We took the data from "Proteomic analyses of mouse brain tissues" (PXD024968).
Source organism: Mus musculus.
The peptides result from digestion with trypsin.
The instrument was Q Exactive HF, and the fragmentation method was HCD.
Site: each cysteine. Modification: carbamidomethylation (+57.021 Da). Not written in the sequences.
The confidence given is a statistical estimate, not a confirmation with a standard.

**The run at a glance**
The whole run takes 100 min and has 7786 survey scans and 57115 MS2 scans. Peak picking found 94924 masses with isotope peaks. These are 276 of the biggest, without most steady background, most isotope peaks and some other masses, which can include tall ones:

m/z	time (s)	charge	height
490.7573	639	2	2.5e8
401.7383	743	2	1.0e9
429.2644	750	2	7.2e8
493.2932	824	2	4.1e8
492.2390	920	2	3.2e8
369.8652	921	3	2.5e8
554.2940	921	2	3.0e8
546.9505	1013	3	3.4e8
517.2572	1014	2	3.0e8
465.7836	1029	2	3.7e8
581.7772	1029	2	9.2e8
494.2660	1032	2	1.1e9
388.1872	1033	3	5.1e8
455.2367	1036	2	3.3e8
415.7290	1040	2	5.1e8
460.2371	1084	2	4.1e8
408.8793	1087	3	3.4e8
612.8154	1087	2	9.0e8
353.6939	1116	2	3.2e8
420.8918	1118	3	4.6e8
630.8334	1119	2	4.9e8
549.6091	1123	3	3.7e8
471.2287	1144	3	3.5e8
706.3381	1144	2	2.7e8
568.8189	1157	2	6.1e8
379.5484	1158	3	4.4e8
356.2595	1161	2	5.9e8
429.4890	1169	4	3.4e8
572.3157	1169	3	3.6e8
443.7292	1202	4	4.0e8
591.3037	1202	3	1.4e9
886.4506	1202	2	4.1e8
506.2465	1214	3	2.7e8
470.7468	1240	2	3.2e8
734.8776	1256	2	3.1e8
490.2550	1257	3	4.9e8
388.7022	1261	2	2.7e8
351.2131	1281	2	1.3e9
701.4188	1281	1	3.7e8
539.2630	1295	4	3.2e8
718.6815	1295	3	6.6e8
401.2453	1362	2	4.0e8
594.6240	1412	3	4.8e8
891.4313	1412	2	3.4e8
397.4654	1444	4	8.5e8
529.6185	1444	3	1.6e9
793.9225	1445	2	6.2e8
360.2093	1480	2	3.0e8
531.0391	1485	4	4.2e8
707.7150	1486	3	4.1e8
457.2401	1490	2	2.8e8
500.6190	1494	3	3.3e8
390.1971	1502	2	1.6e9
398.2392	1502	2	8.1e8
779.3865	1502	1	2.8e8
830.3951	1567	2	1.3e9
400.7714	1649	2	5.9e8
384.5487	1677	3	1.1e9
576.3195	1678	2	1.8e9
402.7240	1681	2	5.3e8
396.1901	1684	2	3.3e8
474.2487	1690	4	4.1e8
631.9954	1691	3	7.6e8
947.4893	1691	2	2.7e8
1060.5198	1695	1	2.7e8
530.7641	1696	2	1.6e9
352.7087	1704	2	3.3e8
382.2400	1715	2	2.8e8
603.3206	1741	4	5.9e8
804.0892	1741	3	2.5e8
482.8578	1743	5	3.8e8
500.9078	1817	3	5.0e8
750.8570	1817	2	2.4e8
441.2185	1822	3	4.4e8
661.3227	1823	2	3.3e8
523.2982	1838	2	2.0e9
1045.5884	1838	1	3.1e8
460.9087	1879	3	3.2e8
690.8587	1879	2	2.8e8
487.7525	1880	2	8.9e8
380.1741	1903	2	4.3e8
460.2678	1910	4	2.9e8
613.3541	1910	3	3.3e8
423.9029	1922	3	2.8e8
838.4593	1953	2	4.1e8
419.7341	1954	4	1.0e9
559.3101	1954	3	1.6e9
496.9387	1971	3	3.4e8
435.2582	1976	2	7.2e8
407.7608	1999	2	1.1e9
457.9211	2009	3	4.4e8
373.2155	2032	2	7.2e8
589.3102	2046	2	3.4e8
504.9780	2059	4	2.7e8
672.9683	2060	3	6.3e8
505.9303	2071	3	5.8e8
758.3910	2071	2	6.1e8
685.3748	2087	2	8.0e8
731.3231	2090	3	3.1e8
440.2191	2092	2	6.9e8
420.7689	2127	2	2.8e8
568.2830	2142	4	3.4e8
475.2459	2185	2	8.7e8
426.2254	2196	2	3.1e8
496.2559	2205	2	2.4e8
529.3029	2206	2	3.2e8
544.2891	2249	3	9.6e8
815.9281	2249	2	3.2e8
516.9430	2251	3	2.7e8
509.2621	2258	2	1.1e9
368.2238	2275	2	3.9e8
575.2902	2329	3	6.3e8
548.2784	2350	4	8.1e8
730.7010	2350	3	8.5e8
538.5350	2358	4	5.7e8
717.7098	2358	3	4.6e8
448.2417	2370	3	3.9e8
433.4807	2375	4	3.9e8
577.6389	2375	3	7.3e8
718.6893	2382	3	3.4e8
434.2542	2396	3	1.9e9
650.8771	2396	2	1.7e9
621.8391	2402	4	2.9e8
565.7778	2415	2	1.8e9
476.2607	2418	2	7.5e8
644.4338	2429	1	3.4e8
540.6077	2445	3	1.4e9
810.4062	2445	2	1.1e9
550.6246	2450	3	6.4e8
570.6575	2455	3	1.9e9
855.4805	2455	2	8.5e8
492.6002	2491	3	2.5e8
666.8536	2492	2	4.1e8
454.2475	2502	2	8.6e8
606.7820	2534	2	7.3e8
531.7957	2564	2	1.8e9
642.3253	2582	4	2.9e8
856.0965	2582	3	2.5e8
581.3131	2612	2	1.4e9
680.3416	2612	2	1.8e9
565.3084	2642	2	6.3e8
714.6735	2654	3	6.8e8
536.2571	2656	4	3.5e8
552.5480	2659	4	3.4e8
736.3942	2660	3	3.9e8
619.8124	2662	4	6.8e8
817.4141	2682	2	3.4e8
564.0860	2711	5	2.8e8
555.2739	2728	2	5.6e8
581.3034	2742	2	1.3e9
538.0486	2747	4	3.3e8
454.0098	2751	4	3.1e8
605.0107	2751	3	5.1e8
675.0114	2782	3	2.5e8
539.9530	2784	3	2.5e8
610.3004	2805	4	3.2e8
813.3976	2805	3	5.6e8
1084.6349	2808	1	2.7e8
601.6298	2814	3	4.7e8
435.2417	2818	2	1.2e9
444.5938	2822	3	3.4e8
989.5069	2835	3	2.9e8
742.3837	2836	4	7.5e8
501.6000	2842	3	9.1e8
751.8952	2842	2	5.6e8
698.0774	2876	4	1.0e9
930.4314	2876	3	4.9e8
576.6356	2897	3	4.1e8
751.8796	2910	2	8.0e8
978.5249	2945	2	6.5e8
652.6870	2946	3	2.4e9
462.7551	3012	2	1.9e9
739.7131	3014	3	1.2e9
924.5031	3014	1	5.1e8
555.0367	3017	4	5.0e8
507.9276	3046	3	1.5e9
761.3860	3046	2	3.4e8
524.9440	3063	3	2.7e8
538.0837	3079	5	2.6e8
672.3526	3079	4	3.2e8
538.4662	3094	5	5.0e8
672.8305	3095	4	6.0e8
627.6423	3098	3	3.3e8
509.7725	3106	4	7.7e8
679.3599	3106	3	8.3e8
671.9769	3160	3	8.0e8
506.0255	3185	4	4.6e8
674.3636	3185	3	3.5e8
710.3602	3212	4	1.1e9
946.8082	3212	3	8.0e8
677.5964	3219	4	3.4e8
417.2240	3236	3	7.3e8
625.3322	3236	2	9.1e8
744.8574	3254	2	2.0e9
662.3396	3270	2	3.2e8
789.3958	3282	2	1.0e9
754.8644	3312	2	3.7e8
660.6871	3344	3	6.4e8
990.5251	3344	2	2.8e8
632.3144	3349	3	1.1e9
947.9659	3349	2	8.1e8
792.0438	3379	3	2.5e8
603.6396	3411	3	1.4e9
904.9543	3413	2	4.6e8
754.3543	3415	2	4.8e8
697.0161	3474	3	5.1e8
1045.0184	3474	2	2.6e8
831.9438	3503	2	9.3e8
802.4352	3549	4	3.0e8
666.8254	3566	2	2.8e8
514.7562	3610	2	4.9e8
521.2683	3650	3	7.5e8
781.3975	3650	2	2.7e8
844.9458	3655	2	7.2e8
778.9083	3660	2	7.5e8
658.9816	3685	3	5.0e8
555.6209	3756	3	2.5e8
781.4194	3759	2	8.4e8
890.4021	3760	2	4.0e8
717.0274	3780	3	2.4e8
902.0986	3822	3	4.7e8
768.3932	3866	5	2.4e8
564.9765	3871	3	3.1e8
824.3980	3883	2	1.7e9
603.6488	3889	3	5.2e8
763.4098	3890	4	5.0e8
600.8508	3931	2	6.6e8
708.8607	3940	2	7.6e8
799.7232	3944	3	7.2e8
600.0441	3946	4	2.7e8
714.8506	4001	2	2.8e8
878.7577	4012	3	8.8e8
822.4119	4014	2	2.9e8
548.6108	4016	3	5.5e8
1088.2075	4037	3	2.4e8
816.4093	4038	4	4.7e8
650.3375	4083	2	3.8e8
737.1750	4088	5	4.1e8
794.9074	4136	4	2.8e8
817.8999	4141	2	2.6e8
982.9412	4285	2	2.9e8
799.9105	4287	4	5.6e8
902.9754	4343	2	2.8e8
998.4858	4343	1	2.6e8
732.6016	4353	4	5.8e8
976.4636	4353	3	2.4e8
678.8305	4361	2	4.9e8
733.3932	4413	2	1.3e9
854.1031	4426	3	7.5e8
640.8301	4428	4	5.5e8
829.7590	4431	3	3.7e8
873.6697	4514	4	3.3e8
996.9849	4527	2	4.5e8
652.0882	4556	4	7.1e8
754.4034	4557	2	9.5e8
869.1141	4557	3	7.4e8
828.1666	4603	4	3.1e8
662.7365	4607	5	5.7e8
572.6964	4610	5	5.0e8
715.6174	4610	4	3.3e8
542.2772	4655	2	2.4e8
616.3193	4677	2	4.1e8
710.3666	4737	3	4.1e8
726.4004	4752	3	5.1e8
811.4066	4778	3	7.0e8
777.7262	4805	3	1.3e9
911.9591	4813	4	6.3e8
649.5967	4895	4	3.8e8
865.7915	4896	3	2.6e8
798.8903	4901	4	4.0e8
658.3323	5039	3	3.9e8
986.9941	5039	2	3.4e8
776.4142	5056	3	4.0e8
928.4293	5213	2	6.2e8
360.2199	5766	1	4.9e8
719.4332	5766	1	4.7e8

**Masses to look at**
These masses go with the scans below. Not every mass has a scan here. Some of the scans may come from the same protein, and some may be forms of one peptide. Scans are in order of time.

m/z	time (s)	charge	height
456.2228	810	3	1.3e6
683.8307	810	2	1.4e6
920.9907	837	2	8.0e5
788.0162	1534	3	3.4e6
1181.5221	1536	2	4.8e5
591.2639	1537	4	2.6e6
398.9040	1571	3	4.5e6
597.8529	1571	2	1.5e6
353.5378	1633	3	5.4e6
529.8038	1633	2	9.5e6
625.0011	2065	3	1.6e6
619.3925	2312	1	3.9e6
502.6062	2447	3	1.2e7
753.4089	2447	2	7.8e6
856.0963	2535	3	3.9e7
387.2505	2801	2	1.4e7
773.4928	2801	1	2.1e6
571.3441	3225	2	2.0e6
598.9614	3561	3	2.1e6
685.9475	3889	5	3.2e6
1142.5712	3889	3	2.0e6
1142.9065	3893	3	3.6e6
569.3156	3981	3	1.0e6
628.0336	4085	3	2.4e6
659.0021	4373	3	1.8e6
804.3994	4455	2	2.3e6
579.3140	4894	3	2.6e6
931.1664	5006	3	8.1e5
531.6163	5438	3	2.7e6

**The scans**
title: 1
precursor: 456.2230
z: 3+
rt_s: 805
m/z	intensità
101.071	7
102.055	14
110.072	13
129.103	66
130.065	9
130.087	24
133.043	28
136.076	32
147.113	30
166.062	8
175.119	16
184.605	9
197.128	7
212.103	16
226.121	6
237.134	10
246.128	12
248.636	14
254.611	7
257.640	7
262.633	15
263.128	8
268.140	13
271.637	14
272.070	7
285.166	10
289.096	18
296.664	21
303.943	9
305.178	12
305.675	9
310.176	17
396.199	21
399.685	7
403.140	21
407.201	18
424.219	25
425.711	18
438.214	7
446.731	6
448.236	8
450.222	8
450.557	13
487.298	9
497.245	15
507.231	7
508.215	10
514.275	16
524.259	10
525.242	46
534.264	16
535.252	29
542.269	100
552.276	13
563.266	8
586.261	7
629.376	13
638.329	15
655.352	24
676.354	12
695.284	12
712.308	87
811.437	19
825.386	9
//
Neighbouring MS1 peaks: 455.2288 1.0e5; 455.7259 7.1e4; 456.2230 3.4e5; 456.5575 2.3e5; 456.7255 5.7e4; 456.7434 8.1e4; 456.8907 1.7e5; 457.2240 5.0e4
ID: QRQEICQNYK
Est. probability: 0.99
Also possible: none
Source protein: Annexin A6 (Anxa6, P14824)
Ion assignments: 147.113 (y1), 310.176 (y2), 424.219 (y3), 552.276 (y4), 712.308 (y5), 825.386 (y6), 285.166 (b2), 542.269 (b4), 271.637 (b4++), 655.352 (b5), 129.103 (y1-H2O), 130.087 (y1-NH3), 534.264 (y4-H2O), 535.252 (y4-NH3), 695.284 (y5-NH3), 268.140 (b2-NH3), 396.199 (b3-NH3), 524.259 (b4-H2O), 525.242 (b4-NH3), 262.633 (b4-H2O++), 263.128 (b4-NH3++), 638.329 (b5-NH3), 399.685 (b6-NH3++), 101.071 (a1), 514.275 (a4), 450.222 (precursor-H2O+++), 289.096 (internal-CQ), 403.140 (internal-CQN), 102.055 (Imm-E), 133.043 (Imm-C(cam)), 136.076 (Imm-Y), 450.557 (precursor-H2O+++ M+1)

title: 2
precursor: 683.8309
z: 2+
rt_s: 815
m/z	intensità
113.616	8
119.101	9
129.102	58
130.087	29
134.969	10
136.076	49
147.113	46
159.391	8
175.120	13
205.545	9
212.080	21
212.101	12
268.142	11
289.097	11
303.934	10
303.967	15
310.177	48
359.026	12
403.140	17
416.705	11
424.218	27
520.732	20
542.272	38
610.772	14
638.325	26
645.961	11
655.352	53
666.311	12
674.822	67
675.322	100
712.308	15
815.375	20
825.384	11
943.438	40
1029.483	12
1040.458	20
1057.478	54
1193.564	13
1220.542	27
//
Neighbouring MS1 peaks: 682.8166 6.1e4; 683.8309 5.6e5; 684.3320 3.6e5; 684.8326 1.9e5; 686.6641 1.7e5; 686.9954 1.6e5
Same neutral mass as scan 1, in a different charge state and at about the same time. Recurring here: that scan's b4, b5, y1, y2, y3, y5 and y6.
ID: QRQEICQNYK
Est. probability: 0.99
Also possible: none
Source protein: Annexin A6 (Anxa6, P14824)
Ion assignments: 147.113 (y1), 310.177 (y2), 424.218 (y3), 712.308 (y5), 825.384 (y6), 542.272 (b4), 655.352 (b5), 815.375 (b6), 943.438 (b7), 1057.478 (b8), 1220.542 (b9), 610.772 (b9++), 129.102 (y1-H2O), 130.087 (y1-NH3), 268.142 (b2-NH3), 638.325 (b5-NH3), 1040.458 (b8-NH3), 520.732 (b8-NH3++), 1029.483 (a8), 674.822 (precursor-H2O++), 675.322 (precursor-NH3++), 289.097 (internal-CQ), 403.140 (internal-CQN), 136.076 (Imm-Y)

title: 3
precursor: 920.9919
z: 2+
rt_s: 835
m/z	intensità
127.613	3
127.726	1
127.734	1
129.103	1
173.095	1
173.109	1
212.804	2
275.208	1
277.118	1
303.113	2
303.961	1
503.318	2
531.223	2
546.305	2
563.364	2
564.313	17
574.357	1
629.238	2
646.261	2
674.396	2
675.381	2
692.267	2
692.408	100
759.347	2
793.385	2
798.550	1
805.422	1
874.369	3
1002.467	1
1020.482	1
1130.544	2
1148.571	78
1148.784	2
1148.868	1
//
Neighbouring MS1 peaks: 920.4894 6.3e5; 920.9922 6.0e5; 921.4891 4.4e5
ID: no peptide assigned

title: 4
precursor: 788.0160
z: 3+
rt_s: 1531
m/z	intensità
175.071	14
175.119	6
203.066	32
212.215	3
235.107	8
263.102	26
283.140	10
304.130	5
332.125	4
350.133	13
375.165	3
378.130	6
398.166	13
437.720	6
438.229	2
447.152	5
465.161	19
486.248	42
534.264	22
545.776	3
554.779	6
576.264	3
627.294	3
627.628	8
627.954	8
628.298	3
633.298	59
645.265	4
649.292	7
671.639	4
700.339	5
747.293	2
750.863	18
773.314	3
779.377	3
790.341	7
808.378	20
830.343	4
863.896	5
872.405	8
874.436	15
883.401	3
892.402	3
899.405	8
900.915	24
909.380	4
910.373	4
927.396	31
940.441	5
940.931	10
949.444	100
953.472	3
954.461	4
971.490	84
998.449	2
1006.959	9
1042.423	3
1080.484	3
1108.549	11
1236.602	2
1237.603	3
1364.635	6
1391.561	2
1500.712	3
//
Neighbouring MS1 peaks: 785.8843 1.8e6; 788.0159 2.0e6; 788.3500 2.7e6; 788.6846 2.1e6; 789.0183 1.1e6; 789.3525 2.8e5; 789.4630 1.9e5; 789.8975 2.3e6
ID: SDFDPGQDTYQHPPKDSSGQR
Est. probability: 0.99
Also possible: none
Source protein: Aconitate hydratase, mitochondrial (Aco2, Q99KI0)
Ion assignments: 175.119 (y1), 534.264 (y5), 649.292 (y6), 874.436 (y8), 437.720 (y8++), 971.490 (y9), 486.248 (y9++), 1108.549 (y10), 554.779 (y10++), 1236.602 (y11), 700.339 (y12++), 1500.712 (y13), 750.863 (y13++), 808.378 (y14++), 872.405 (y15++), 900.915 (y16++), 949.444 (y17++), 1006.959 (y18++), 671.639 (y18+++), 1080.484 (y19++), 203.066 (b2), 350.133 (b3), 465.161 (b4), 747.293 (b7), 1391.561 (b12), 953.472 (y9-H2O), 954.461 (y9-NH3), 545.776 (y10-H2O++), 863.896 (y15-NH3++), 892.402 (y16-NH3++), 940.441 (y17-H2O++), 940.931 (y17-NH3++), 998.449 (y18-NH3++), 332.125 (b3-H2O), 447.152 (b4-H2O), 175.071 (a2), 235.107 (internal-DF-CO), 263.102 (internal-DF), 283.140 (internal-PGQ), 378.130 (internal-DFD), 398.166 (internal-DPGQ), 1237.603 (y11 M+1)

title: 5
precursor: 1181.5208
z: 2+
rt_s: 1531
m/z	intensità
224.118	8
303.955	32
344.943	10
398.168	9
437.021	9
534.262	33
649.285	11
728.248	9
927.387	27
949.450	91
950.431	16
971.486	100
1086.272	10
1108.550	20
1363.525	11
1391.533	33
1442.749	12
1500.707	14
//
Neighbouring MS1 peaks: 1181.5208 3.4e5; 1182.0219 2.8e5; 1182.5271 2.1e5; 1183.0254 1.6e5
The same neutral mass as scan 4, at another charge and at about the same time. Shared peaks include that scan's b12, y5, y6, y9, y10, y13 and y17++.
ID: SDFDPGQDTYQHPPKDSSGQR
Est. probability: 0.90
Also possible: none
Source protein: Aconitate hydratase, mitochondrial (Aco2, Q99KI0)
Ion assignments: 534.262 (y5), 649.285 (y6), 971.486 (y9), 1108.550 (y10), 1500.707 (y13), 949.450 (y17++), 1391.533 (b12), 398.168 (internal-DPGQ)

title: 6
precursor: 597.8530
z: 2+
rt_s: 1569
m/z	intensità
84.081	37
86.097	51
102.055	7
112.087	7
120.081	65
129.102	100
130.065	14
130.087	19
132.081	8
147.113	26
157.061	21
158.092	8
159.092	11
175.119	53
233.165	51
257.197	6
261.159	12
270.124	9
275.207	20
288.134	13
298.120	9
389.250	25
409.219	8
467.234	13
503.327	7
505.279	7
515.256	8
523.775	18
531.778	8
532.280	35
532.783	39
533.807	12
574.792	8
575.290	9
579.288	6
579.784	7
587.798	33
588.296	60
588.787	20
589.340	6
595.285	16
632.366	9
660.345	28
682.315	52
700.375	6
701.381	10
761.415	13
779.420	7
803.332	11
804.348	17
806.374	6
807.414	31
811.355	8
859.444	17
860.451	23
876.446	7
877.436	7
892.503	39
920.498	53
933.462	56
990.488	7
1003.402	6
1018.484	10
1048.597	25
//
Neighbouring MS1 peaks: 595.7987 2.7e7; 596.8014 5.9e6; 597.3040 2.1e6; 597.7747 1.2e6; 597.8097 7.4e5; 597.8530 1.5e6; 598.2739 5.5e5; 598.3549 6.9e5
ID: RVFQEFIKK
Est. probability: 0.99
Also possible: none
Source protein: Annexin A6 (Anxa6, P14824)
Ion assignments: 147.113 (y1), 275.207 (y2), 660.345 (b5), 807.414 (b6), 920.498 (b7), 1048.597 (b8), 129.102 (y1-H2O), 130.087 (y1-NH3), 257.197 (y2-H2O), 779.420 (a6), 892.503 (a7), 589.340 (precursor-NH3++), 84.081 (Imm-K-NH3), 86.097 (Imm-L/I), 102.055 (Imm-E), 112.087 (Imm-R-NH3), 120.081 (Imm-F)
Likely also present: FLGDEETVRK, charge 2, m/z 597.31; its peaks: 261.159 (b2), 503.327 (y4), 761.415 (y6), 876.446 (y7), 933.462 (y8)

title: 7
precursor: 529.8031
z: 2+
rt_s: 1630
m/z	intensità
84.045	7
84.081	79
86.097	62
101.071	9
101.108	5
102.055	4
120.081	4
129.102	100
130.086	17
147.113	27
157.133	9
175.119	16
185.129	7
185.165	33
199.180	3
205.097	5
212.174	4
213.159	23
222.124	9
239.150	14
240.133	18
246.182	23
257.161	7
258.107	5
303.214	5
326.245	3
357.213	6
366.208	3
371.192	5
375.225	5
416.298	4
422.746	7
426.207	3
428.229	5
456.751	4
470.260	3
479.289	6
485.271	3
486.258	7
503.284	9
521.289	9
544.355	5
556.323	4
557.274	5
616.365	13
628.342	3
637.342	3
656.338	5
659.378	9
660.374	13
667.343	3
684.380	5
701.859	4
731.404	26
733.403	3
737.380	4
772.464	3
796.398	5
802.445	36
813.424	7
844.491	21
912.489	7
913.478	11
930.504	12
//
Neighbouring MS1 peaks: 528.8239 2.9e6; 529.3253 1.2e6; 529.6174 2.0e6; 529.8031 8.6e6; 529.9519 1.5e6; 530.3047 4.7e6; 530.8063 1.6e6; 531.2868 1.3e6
ID: KQWLQEVK
Est. probability: 0.99
Also possible: none
Source protein: Aspartate aminotransferase, mitochondrial (Got2, P05202)
Ion assignments: 147.113 (y1), 246.182 (y2), 375.225 (y3), 503.284 (y4), 616.365 (y5), 802.445 (y6), 930.504 (y7), 257.161 (b2), 556.323 (b4), 684.380 (b5), 813.424 (b6), 912.489 (b7), 456.751 (b7++), 129.102 (y1-H2O), 130.086 (y1-NH3), 357.213 (y3-H2O), 485.271 (y4-H2O), 486.258 (y4-NH3), 913.478 (y7-NH3), 239.150 (b2-H2O), 240.133 (b2-NH3), 796.398 (b6-NH3), 101.108 (a1), 521.289 (precursor-NH3++), 258.107 (internal-QE), 371.192 (internal-LQE), 428.229 (internal-QWL), 470.260 (internal-LQEV), 557.274 (internal-WLQE), 84.045 (Imm-E-H2O), 84.081 (Imm-K-NH3), 86.097 (Imm-L/I), 101.071 (Imm-Q), 102.055 (Imm-E)

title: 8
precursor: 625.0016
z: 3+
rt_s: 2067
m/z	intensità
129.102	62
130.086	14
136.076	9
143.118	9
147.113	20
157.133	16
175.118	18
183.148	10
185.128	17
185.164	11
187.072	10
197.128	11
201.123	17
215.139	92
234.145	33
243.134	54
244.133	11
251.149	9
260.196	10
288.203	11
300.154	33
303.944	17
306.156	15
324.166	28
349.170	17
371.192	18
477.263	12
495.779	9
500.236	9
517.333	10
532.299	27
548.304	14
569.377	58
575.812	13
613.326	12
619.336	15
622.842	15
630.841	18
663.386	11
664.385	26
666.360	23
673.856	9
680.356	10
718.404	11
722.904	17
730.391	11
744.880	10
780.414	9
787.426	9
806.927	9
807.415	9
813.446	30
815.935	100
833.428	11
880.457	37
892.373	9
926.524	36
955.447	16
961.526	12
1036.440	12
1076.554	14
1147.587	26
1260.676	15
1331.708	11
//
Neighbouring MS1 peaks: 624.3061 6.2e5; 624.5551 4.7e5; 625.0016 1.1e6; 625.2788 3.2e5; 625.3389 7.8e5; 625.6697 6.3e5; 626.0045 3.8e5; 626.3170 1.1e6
ID: LEGELALADKDVAAKDSK
Est. probability: 0.99
Also possible: none
Source protein: AHNAK nucleoprotein 2 (Ahnak2, A0A7N9VR94)
Ion assignments: 147.113 (y1), 234.145 (y2), 349.170 (y3), 477.263 (y4), 548.304 (y5), 619.336 (y6), 718.404 (y7), 833.428 (y8), 961.526 (y9), 1076.554 (y10), 1147.587 (y11), 1260.676 (y12), 630.841 (y12++), 1331.708 (y13), 666.360 (y13++), 722.904 (y14++), 787.426 (y15++), 815.935 (y16++), 880.457 (y17++), 243.134 (b2), 300.154 (b3), 613.326 (b6), 129.102 (y1-H2O), 130.086 (y1-NH3), 806.927 (y16-H2O++), 807.415 (y16-NH3++), 215.139 (a2), 157.133 (internal-LA-CO), 185.128 (internal-LA), 187.072 (internal-EG), 371.192 (internal-GELA)

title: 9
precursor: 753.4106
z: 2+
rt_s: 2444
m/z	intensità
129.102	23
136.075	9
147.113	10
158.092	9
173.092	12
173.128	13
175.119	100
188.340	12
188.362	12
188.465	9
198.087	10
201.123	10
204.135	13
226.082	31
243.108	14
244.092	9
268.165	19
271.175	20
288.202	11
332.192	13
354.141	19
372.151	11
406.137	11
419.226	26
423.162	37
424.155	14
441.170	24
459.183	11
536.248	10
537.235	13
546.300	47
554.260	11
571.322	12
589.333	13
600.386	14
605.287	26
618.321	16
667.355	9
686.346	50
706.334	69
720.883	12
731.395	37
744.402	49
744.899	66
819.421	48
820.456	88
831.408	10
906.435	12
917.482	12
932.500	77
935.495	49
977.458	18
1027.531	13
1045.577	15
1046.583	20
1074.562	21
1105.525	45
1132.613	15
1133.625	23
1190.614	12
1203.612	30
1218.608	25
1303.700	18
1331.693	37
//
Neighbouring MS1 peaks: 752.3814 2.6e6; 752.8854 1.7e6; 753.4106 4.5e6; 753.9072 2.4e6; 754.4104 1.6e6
ID: ATIERDGYAQILR
Est. probability: 0.99
Also possible: none
Source protein: Aconitate hydratase, mitochondrial (Aco2, Q99KI0)
Ion assignments: 175.119 (y1), 288.202 (y2), 600.386 (y5), 935.495 (y8), 546.300 (y9++), 173.092 (b2), 571.322 (b5), 686.346 (b6), 906.435 (b8), 977.458 (b9), 1105.525 (b10), 1218.608 (b11), 1331.693 (b12), 158.092 (y1-NH3), 271.175 (y2-NH3), 917.482 (y8-H2O), 1074.562 (y9-NH3), 1203.612 (y10-NH3), 268.165 (b3-H2O), 1190.614 (a11), 1303.700 (a12), 744.402 (precursor-H2O++), 744.899 (precursor-NH3++), 136.075 (Imm-Y)

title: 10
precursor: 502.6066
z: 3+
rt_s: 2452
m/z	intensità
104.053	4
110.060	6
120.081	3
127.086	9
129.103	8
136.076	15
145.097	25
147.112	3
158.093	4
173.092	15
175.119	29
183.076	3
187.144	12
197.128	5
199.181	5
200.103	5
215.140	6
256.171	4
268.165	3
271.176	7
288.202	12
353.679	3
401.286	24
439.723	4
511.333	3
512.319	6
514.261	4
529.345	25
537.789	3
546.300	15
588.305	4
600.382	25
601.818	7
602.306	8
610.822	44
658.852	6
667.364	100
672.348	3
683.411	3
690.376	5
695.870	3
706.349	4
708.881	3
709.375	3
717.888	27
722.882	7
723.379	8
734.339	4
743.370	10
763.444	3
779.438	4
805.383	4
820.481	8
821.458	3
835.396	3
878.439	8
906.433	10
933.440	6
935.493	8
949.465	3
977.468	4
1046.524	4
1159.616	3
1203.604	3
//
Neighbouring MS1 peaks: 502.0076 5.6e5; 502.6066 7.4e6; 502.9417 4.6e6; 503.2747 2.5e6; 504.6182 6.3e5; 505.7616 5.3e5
The same neutral mass as scan 9, at another charge and at about the same time. Shared peaks include scan 9's b2, b8, b9, y1, y2, y5, y8 and y9++.
ID: ATIERDGYAQILR
Est. probability: 0.99
Also possible: none
Source protein: Aconitate hydratase, mitochondrial (Aco2, Q99KI0)
Ion assignments: 175.119 (y1), 288.202 (y2), 401.286 (y3), 529.345 (y4), 600.382 (y5), 763.444 (y6), 935.493 (y8), 546.300 (y9++), 610.822 (y10++), 667.364 (y11++), 717.888 (y12++), 173.092 (b2), 743.370 (b7), 906.433 (b8), 977.468 (b9), 158.093 (y1-NH3), 271.176 (y2-NH3), 511.333 (y4-H2O), 512.319 (y4-NH3), 537.789 (y9-NH3++), 1203.604 (y10-NH3), 601.818 (y10-H2O++), 602.306 (y10-NH3++), 658.852 (y11-NH3++), 708.881 (y12-H2O++), 709.375 (y12-NH3++), 268.165 (b3-H2O), 145.097 (a2), 878.439 (a8), 187.144 (internal-TI-CO), 197.128 (internal-TI-H2O), 200.103 (internal-AQ), 215.140 (internal-TI), 514.261 (internal-IERD), 136.076 (Imm-Y)

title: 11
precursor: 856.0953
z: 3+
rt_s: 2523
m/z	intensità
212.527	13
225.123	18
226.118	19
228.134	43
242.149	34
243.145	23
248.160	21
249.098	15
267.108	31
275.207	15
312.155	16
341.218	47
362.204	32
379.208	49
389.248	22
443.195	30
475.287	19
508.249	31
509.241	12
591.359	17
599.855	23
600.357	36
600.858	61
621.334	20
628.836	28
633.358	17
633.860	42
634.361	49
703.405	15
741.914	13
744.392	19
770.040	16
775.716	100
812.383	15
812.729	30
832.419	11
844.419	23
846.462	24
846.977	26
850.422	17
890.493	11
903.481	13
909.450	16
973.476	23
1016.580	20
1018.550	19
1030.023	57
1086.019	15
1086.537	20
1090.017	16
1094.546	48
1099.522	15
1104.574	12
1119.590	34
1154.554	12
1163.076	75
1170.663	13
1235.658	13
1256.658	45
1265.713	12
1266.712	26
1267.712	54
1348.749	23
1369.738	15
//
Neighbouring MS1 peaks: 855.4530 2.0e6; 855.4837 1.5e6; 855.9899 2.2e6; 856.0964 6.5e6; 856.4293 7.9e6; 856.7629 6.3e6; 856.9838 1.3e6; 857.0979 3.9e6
ID: no peptide assigned
Several fragments fit a peptide of similar m/z: VQLLHTQNTSLINTK, charge 2, m/z 855.48; its peaks: 228.134 (b2), 248.160 (y2), 341.218 (b3), 362.204 (y3), 475.287 (y4), 591.359 (b5), 890.493 (y8), 1018.550 (y9), 1256.658 (y11), 1369.738 (y12)

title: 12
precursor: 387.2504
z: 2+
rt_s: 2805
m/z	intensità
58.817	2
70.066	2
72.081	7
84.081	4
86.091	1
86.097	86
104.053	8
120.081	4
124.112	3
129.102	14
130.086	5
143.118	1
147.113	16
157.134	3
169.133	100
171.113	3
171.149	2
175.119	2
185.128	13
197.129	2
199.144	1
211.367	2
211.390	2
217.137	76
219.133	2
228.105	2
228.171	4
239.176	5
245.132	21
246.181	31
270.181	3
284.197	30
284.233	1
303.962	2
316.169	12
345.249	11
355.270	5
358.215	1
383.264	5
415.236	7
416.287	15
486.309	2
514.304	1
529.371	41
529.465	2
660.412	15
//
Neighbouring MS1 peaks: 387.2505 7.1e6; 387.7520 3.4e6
ID: LMLAVVK
Est. probability: 0.99
Also possible: none
Source protein: Annexin A6 (Anxa6, P14824)
Ion assignments: 147.113 (y1), 246.181 (y2), 345.249 (y3), 416.287 (y4), 529.371 (y5), 660.412 (y6), 245.132 (b2), 358.215 (b3), 129.102 (y1-H2O), 130.086 (y1-NH3), 228.171 (y2-H2O), 217.137 (a2), 143.118 (internal-AV-CO), 157.134 (internal-LA-CO), 171.113 (internal-AV), 171.149 (internal-VV-CO), 185.128 (internal-LA), 199.144 (internal-VV), 270.181 (internal-AVV), 284.197 (internal-LAV), 316.169 (internal-MLA), 383.264 (internal-LAVV), 415.236 (internal-MLAV), 72.081 (Imm-V), 84.081 (Imm-K-NH3), 86.097 (Imm-L/I), 104.053 (Imm-M)

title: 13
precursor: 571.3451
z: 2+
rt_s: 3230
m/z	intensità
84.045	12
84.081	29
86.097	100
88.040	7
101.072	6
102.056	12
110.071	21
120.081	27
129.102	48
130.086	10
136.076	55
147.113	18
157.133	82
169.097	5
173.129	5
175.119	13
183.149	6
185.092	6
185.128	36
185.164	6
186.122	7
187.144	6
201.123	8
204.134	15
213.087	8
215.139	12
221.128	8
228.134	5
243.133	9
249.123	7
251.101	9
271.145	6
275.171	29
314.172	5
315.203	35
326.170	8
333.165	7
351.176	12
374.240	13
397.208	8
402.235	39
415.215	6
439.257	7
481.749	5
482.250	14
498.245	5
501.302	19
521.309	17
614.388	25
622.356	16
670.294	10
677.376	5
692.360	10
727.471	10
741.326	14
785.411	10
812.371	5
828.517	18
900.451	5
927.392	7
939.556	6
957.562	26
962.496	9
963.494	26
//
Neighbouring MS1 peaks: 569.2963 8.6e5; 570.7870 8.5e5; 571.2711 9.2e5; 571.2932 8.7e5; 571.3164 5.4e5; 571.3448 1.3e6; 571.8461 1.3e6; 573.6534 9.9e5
ID: AIETLLVSPAK
Est. probability: 0.99
Also possible: none
Source protein: Nascent polypeptide-associated complex subunit alpha, muscle-specific form (Naca, P70670)
Ion assignments: 147.113 (y1), 315.203 (y3), 402.235 (y4), 501.302 (y5), 614.388 (y6), 727.471 (y7), 828.517 (y8), 957.562 (y9), 185.128 (b2), 314.172 (b3), 415.215 (b4), 129.102 (y1-H2O), 130.086 (y1-NH3), 201.123 (y2-NH3), 939.556 (y9-H2O), 397.208 (b4-H2O), 157.133 (a2), 169.097 (internal-PA), 185.092 (internal-SP), 187.144 (internal-TL-CO), 215.139 (internal-TL), 243.133 (internal-IE), 84.045 (Imm-E-H2O), 84.081 (Imm-K-NH3), 86.097 (Imm-L/I), 102.056 (Imm-E)
Likely also present: NVHFGDAADYTFVAGK, charge 3, m/z 571.27; its peaks: 204.134 (y2), 275.171 (y3), 351.176 (b3), 374.240 (y4), 498.245 (b4), 521.309 (y5), 622.356 (y6), 670.294 (b6), 812.371 (b8), 900.451 (y8), 927.392 (b9)

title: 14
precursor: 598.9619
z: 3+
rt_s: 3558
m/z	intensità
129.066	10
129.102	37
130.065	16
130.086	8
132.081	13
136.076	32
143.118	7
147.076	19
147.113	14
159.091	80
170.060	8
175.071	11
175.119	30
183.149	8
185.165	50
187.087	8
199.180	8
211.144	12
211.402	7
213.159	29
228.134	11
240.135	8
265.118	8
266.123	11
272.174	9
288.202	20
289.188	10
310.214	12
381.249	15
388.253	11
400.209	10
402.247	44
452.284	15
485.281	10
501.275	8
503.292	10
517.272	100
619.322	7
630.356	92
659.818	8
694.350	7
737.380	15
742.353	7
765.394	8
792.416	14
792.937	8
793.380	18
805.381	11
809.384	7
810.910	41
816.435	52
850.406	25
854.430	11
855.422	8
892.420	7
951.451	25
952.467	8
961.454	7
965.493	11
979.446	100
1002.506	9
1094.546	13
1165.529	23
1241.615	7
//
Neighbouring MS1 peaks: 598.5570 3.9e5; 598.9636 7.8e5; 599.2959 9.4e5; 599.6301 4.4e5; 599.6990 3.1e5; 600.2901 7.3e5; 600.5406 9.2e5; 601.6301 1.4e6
ID: SSGLRYEGEWLDNLR
Est. probability: 0.99
Also possible: none
Source protein: Junctophilin-2 (Jph2, Q9ET78)
Ion assignments: 175.119 (y1), 288.202 (y2), 402.247 (y3), 517.272 (y4), 630.356 (y5), 816.435 (y6), 1002.506 (y8), 810.910 (y13++), 854.430 (y14++), 175.071 (b2), 501.275 (b5), 793.380 (b7), 850.406 (b8), 979.446 (b9), 1165.529 (b10), 400.209 (y6-NH3++), 147.076 (a2), 765.394 (a7), 951.451 (a9), 228.134 (internal-NL), 136.076 (Imm-Y), 159.091 (Imm-W)

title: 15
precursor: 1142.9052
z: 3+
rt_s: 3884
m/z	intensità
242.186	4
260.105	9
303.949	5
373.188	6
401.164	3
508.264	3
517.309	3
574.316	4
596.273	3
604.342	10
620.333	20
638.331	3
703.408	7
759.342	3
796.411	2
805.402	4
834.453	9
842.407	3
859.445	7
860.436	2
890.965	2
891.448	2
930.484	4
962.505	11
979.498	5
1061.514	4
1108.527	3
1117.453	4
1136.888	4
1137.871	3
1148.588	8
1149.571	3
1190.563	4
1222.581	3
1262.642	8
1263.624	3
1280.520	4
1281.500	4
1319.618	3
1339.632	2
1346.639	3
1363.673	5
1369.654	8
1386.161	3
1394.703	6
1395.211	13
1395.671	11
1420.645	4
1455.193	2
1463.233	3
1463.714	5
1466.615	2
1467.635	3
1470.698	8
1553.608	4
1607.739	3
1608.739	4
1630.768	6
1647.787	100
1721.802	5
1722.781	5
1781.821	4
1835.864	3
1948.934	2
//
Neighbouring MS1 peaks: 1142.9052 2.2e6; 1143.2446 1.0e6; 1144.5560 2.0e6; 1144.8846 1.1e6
ID: CVIKHPNGTQETILLN(+0.98)HTFNETQIEWFR
Est. probability: 0.90
Also possible: none
Source protein: Aconitate hydratase, mitochondrial (Aco2, Q99KI0)
Ion assignments: 508.264 (y3), 979.498 (y7), 1108.527 (y8), 1222.581 (y9), 1369.654 (y10), 1470.698 (y11), 1607.739 (y12), 1722.781 (y13), 1835.864 (y14), 1948.934 (y15), 1346.639 (y22++), 1463.714 (y24++), 260.105 (b2), 373.188 (b3), 796.411 (b14++), 1395.671 (b24++), 860.436 (y6-H2O), 1386.161 (y23-H2O++), 1455.193 (y24-NH3++), 620.333 (b5-H2O), 1136.888 (precursor-H2O+++), 1608.739 (y12 M+1)

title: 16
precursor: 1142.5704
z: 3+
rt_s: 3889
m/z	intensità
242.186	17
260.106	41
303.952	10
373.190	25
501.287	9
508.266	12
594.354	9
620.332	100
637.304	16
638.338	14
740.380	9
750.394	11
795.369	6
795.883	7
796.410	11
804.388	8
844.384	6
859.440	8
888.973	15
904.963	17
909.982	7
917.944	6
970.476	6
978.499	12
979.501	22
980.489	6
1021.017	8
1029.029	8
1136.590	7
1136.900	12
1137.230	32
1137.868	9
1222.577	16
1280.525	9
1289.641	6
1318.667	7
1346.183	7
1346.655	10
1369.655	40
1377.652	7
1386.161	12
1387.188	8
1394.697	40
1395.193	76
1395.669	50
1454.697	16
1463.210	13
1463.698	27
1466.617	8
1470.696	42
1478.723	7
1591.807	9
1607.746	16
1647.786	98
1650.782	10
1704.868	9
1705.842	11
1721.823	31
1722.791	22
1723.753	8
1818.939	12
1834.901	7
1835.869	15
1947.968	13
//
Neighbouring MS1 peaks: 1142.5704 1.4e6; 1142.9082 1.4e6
Compared with scan 15, this peptide measures about 1.00 Da lighter. Shared peaks include scan 15's b3, b14++, y3, y7, y9, y10, y11 and y12. Shifted by that mass, divided by the ion's charge: that scan's b24++ to 1395.193, y15 to 1947.968, y24++ to 1463.210.
ID: CVIKHPNGTQETILLNHTFNETQIEWFR
Est. probability: 0.99
Also possible: none
Source protein: Aconitate hydratase, mitochondrial (Aco2, Q99KI0)
Ion assignments: 508.266 (y3), 637.304 (y4), 750.394 (y5), 979.501 (y7), 1222.577 (y9), 1369.655 (y10), 1470.696 (y11), 1607.746 (y12), 804.388 (y12++), 1721.823 (y13), 1834.901 (y14), 917.944 (y14++), 1947.968 (y15), 1346.183 (y22++), 1394.697 (y23++), 1463.210 (y24++), 260.106 (b2), 373.190 (b3), 501.287 (b4), 638.338 (b5), 1478.723 (b13), 1591.807 (b14), 796.410 (b14++), 1818.939 (b16), 909.982 (b16++), 978.499 (b17++), 1029.029 (b18++), 1395.193 (b24++), 795.369 (y12-H2O++), 795.883 (y12-NH3++), 1386.161 (y23-NH3++), 1454.697 (y24-NH3++), 620.332 (b5-H2O), 1136.590 (precursor-H2O+++), 1136.900 (precursor-NH3+++), 242.186 (internal-IK), 1137.230 (precursor-NH3+++ M+1)

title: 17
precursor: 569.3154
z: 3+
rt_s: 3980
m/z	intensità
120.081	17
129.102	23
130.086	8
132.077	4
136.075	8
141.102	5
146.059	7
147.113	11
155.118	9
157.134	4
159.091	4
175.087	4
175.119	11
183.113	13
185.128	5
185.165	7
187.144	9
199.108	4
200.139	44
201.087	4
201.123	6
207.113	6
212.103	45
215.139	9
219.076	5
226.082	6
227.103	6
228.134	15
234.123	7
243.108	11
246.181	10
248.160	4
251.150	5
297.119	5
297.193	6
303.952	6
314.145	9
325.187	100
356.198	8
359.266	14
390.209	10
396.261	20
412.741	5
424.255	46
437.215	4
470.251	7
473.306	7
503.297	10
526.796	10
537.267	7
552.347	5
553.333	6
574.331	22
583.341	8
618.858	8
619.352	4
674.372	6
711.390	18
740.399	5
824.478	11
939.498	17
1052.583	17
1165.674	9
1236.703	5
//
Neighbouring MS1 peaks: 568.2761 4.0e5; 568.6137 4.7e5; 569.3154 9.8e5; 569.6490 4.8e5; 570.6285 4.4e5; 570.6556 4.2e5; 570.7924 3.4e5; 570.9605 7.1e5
ID: NLNQALLDLHALGSAR
Est. probability: 0.99
Also possible: none
Source protein: Ferritin light chain 1 (Ftl1, P29391)
Ion assignments: 175.119 (y1), 390.209 (y4), 503.297 (y5), 574.331 (y6), 711.390 (y7), 356.198 (y7++), 824.478 (y8), 412.741 (y8++), 939.498 (y9), 470.251 (y9++), 1052.583 (y10), 526.796 (y10++), 1165.674 (y11), 583.341 (y11++), 1236.703 (y12), 618.858 (y12++), 228.134 (b2), 674.372 (y13-NH3++), 200.139 (a2), 314.145 (internal-NQA), 437.215 (internal-DLHA)

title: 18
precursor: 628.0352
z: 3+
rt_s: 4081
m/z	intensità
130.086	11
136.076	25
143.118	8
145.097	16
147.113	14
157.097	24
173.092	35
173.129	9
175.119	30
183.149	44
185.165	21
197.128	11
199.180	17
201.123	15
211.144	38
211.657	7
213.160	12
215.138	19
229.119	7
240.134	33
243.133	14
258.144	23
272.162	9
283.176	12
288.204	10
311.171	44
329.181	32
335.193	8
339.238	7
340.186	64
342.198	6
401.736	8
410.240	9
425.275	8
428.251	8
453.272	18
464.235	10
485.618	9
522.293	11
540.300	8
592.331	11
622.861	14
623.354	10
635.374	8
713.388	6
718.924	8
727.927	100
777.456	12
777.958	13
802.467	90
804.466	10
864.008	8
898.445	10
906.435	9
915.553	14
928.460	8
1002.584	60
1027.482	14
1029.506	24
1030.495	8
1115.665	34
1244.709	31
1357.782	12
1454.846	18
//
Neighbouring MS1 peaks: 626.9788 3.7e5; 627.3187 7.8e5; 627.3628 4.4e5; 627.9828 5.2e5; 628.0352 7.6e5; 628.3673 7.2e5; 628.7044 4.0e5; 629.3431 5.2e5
ID: GVTAVPLEISLPLKETSK
Est. probability: 0.99
Also possible: none
Source protein: Nascent polypeptide-associated complex subunit alpha, muscle-specific form (Naca, P70670)
Ion assignments: 147.113 (y1), 335.193 (y3), 464.235 (y4), 592.331 (y5), 802.467 (y7), 401.736 (y7++), 915.553 (y8), 1002.584 (y9), 1115.665 (y10), 1244.709 (y11), 622.861 (y11++), 1357.782 (y12), 1454.846 (y13), 727.927 (y13++), 777.456 (y14++), 157.097 (b2), 258.144 (b3), 329.181 (b4), 428.251 (b5), 130.086 (y1-NH3), 718.924 (y13-H2O++), 804.466 (y15-NH3++), 240.134 (b3-H2O), 311.171 (b4-H2O), 410.240 (b5-H2O), 145.097 (internal-TA-CO), 173.092 (internal-TA), 173.129 (internal-VT-CO), 183.149 (internal-PL-CO), 197.128 (internal-VP), 201.123 (internal-VT), 211.144 (internal-PL), 215.138 (internal-LE-CO), 243.133 (internal-LE), 272.162 (internal-VTA), 339.238 (internal-PLK), 340.186 (internal-PLE), 453.272 (internal-PLEI), 540.300 (internal-PLEIS), 777.958 (y14++ M+1)

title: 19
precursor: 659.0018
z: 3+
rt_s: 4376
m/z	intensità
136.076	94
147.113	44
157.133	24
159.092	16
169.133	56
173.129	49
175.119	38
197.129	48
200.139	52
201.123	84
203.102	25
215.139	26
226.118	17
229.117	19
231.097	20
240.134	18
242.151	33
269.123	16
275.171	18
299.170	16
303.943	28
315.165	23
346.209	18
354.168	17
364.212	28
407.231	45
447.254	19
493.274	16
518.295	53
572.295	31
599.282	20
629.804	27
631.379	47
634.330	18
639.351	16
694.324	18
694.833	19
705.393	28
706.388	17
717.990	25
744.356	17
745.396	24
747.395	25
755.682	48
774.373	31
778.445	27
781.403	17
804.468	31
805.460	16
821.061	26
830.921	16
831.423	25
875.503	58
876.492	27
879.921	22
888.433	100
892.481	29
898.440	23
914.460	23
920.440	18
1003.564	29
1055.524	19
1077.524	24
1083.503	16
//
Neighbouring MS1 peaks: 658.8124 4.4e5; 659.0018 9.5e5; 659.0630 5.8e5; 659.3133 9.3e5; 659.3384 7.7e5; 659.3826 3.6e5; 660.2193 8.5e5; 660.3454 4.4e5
ID: AKDINQEVYNFLATAGAK + a sodium ion in place of a proton (+21.982 Da) (site open)
Est. probability: 0.90
Also possible: none
Source protein: Aconitate hydratase, mitochondrial (Aco2, Q99KI0)
Ion assignments: 147.113 (y1), 275.171 (y3), 346.209 (y4), 447.254 (y5), 518.295 (y6), 631.379 (y7), 778.445 (y8), 892.481 (y9), 774.373 (y14++), 830.921 (y15++), 888.433 (y16++), 200.139 (b2), 315.165 (b3), 920.440 (b8), 1083.503 (b9), 599.282 (b10++), 201.123 (y2-NH3), 879.921 (y16-NH3++), 136.076 (Imm-Y), 831.423 (y15++ M+1)

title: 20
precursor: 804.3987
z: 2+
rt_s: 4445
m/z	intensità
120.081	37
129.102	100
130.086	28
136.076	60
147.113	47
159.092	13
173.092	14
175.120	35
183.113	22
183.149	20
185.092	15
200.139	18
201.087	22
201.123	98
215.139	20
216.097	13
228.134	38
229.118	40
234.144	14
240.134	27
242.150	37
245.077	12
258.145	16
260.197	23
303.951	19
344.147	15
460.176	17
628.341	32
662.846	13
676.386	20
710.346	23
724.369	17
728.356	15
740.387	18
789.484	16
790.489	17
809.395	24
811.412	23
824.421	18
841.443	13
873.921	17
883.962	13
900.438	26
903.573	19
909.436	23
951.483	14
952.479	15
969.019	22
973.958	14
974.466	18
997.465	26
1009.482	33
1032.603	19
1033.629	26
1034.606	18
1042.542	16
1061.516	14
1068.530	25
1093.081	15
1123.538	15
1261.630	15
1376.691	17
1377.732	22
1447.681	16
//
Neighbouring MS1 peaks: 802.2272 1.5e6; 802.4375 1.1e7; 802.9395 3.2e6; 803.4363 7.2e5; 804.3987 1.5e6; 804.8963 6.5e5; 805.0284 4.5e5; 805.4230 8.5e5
ID: no confident match

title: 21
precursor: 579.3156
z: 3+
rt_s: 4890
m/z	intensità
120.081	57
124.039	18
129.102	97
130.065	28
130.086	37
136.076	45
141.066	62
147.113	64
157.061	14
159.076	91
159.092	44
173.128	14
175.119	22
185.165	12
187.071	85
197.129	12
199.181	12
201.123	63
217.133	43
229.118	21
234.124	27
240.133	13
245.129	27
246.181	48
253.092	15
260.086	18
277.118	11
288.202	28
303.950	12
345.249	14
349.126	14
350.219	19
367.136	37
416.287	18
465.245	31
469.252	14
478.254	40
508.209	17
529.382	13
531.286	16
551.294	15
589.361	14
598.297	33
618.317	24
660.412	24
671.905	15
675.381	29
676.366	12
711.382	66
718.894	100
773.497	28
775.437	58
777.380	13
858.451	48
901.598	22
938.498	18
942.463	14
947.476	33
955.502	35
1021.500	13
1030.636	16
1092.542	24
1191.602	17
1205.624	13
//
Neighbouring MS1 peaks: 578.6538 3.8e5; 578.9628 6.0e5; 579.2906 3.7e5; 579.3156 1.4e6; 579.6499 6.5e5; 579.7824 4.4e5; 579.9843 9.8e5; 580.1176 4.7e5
Relative to scan 12, the neutral mass is about 962.44 Da heavier. Shared peaks include scan 12's y1, y2, y3, y4 and y6.
ID: GELSGDFEKLMLAVVK
Est. probability: 0.99
Also possible: none
Source protein: Annexin A6 (Anxa6, P14824)
Ion assignments: 147.113 (y1), 246.181 (y2), 345.249 (y3), 173.128 (y3++), 416.287 (y4), 660.412 (y6), 773.497 (y7), 901.598 (y8), 1030.636 (y9), 589.361 (y10++), 675.381 (y12++), 718.894 (y13++), 775.437 (y14++), 187.071 (b2), 129.102 (y1-H2O), 130.086 (y1-NH3), 159.076 (a2), 260.086 (internal-SGD), 120.081 (Imm-F)

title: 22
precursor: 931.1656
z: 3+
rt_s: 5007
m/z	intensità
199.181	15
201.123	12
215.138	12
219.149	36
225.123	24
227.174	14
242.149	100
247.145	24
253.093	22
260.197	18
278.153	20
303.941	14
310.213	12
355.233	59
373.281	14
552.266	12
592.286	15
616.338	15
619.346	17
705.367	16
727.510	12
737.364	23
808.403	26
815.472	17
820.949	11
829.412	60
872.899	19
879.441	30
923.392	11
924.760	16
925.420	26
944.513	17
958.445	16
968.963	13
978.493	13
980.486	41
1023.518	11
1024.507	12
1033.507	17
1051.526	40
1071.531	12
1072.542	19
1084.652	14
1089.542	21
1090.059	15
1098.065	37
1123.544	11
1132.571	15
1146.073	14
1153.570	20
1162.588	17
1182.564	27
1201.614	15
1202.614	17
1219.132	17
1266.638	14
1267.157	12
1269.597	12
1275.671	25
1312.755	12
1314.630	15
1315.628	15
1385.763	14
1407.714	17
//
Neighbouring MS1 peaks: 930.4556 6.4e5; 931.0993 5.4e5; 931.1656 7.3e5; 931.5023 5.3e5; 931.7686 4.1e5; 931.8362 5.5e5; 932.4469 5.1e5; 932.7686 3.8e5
ID: LQLLEPFDKWDGKDLEDLQILIK plus a sodium ion in place of a proton (+21.982 Da), site not determined
Est. probability: 0.90
Also possible: none
Source protein: Aconitate hydratase, mitochondrial (Aco2, Q99KI0)
Ion assignments: 260.197 (y2), 373.281 (y3), 727.510 (y6), 1084.652 (y9), 1098.065 (y18++), 1162.588 (y19++), 1219.132 (y20++), 1275.671 (y21++), 242.149 (b2), 355.233 (b3), 978.493 (b8), 1407.714 (b11), 1089.542 (b18++), 1153.570 (b19++), 1266.638 (b21++), 1267.157 (y21-NH3++), 225.123 (b2-NH3), 1201.614 (b20-NH3++)

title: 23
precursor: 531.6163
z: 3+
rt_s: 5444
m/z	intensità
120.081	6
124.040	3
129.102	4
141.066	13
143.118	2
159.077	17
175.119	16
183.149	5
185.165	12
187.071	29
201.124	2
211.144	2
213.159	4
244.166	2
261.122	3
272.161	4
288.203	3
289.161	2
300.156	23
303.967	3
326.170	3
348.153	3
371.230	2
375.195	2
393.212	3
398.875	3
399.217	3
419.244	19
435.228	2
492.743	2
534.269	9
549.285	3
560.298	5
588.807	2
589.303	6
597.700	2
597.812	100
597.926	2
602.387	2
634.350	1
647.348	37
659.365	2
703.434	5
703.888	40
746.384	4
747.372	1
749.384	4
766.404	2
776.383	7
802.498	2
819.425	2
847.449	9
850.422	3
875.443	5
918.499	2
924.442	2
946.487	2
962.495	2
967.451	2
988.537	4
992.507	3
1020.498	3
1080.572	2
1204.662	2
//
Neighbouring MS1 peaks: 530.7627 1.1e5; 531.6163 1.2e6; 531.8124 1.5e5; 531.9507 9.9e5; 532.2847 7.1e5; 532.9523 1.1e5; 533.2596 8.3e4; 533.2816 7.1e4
ID: no peptide assigned

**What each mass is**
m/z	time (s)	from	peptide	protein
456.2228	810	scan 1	QRQEICQNYK	Anxa6
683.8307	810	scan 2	QRQEICQNYK	Anxa6
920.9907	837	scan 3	no label	-
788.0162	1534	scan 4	SDFDPGQDTYQHPPKDSSGQR	Aco2
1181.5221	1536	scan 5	SDFDPGQDTYQHPPKDSSGQR	Aco2
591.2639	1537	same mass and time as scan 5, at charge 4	SDFDPGQDTYQHPPKDSSGQR	Aco2
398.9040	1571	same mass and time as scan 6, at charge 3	RVFQEFIKK	Anxa6
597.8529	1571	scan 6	RVFQEFIKK	Anxa6
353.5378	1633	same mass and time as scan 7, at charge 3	KQWLQEVK	Got2
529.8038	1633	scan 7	KQWLQEVK	Got2
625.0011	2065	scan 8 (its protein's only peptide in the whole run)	LEGELALADKDVAAKDSK	Ahnak2 (rests on one peptide)
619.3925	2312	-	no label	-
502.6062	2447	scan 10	ATIERDGYAQILR	Aco2
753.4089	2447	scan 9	ATIERDGYAQILR	Aco2
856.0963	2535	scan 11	no label	-
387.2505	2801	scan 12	LMLAVVK	Anxa6
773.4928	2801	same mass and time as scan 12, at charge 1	LMLAVVK	Anxa6
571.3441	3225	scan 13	AIETLLVSPAK	Naca
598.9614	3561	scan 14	SSGLRYEGEWLDNLR	Jph2
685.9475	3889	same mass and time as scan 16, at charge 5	CVIKHPNGTQETILLNHTFNETQIEWFR	Aco2
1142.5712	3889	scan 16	CVIKHPNGTQETILLNHTFNETQIEWFR	Aco2
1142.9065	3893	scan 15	CVIKHPNGTQETILLN(+0.98)HTFNETQIEWFR	Aco2
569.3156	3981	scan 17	NLNQALLDLHALGSAR	Ftl1
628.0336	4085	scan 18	GVTAVPLEISLPLKETSK	Naca
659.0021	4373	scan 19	AKDINQEVYNFLATAGAK plus a sodium ion in place of a proton (+21.982 Da), site not determined	Aco2
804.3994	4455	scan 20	no label	-
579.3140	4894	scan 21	GELSGDFEKLMLAVVK	Anxa6
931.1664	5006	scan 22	LQLLEPFDKWDGKDLEDLQILIK and a sodium ion in place of a proton (+21.982 Da), position not fixed by the fragments	Aco2
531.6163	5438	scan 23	no label	-

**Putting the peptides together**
- Scans 1, 2, 6, 12 and 21: 4 peptides of Annexin A6 (Anxa6, P14824). These scans cover residues 54-63, 232-247 and 561-569 of its 673 residues.
- Scans 4, 5, 9, 10, 15, 16, 19 and 22: 5 peptides of Aconitate hydratase, mitochondrial (Aco2, Q99KI0). These scans cover residues 143-160, 425-437, 535-555, 565-587 and 740-767 of its 780 residues.
- Scans 13 and 18: 2 peptides of Nascent polypeptide-associated complex subunit alpha, muscle-specific form (Naca, P70670). These scans cover residues 1046-1063 and 1852-1862 of its 2187 residues.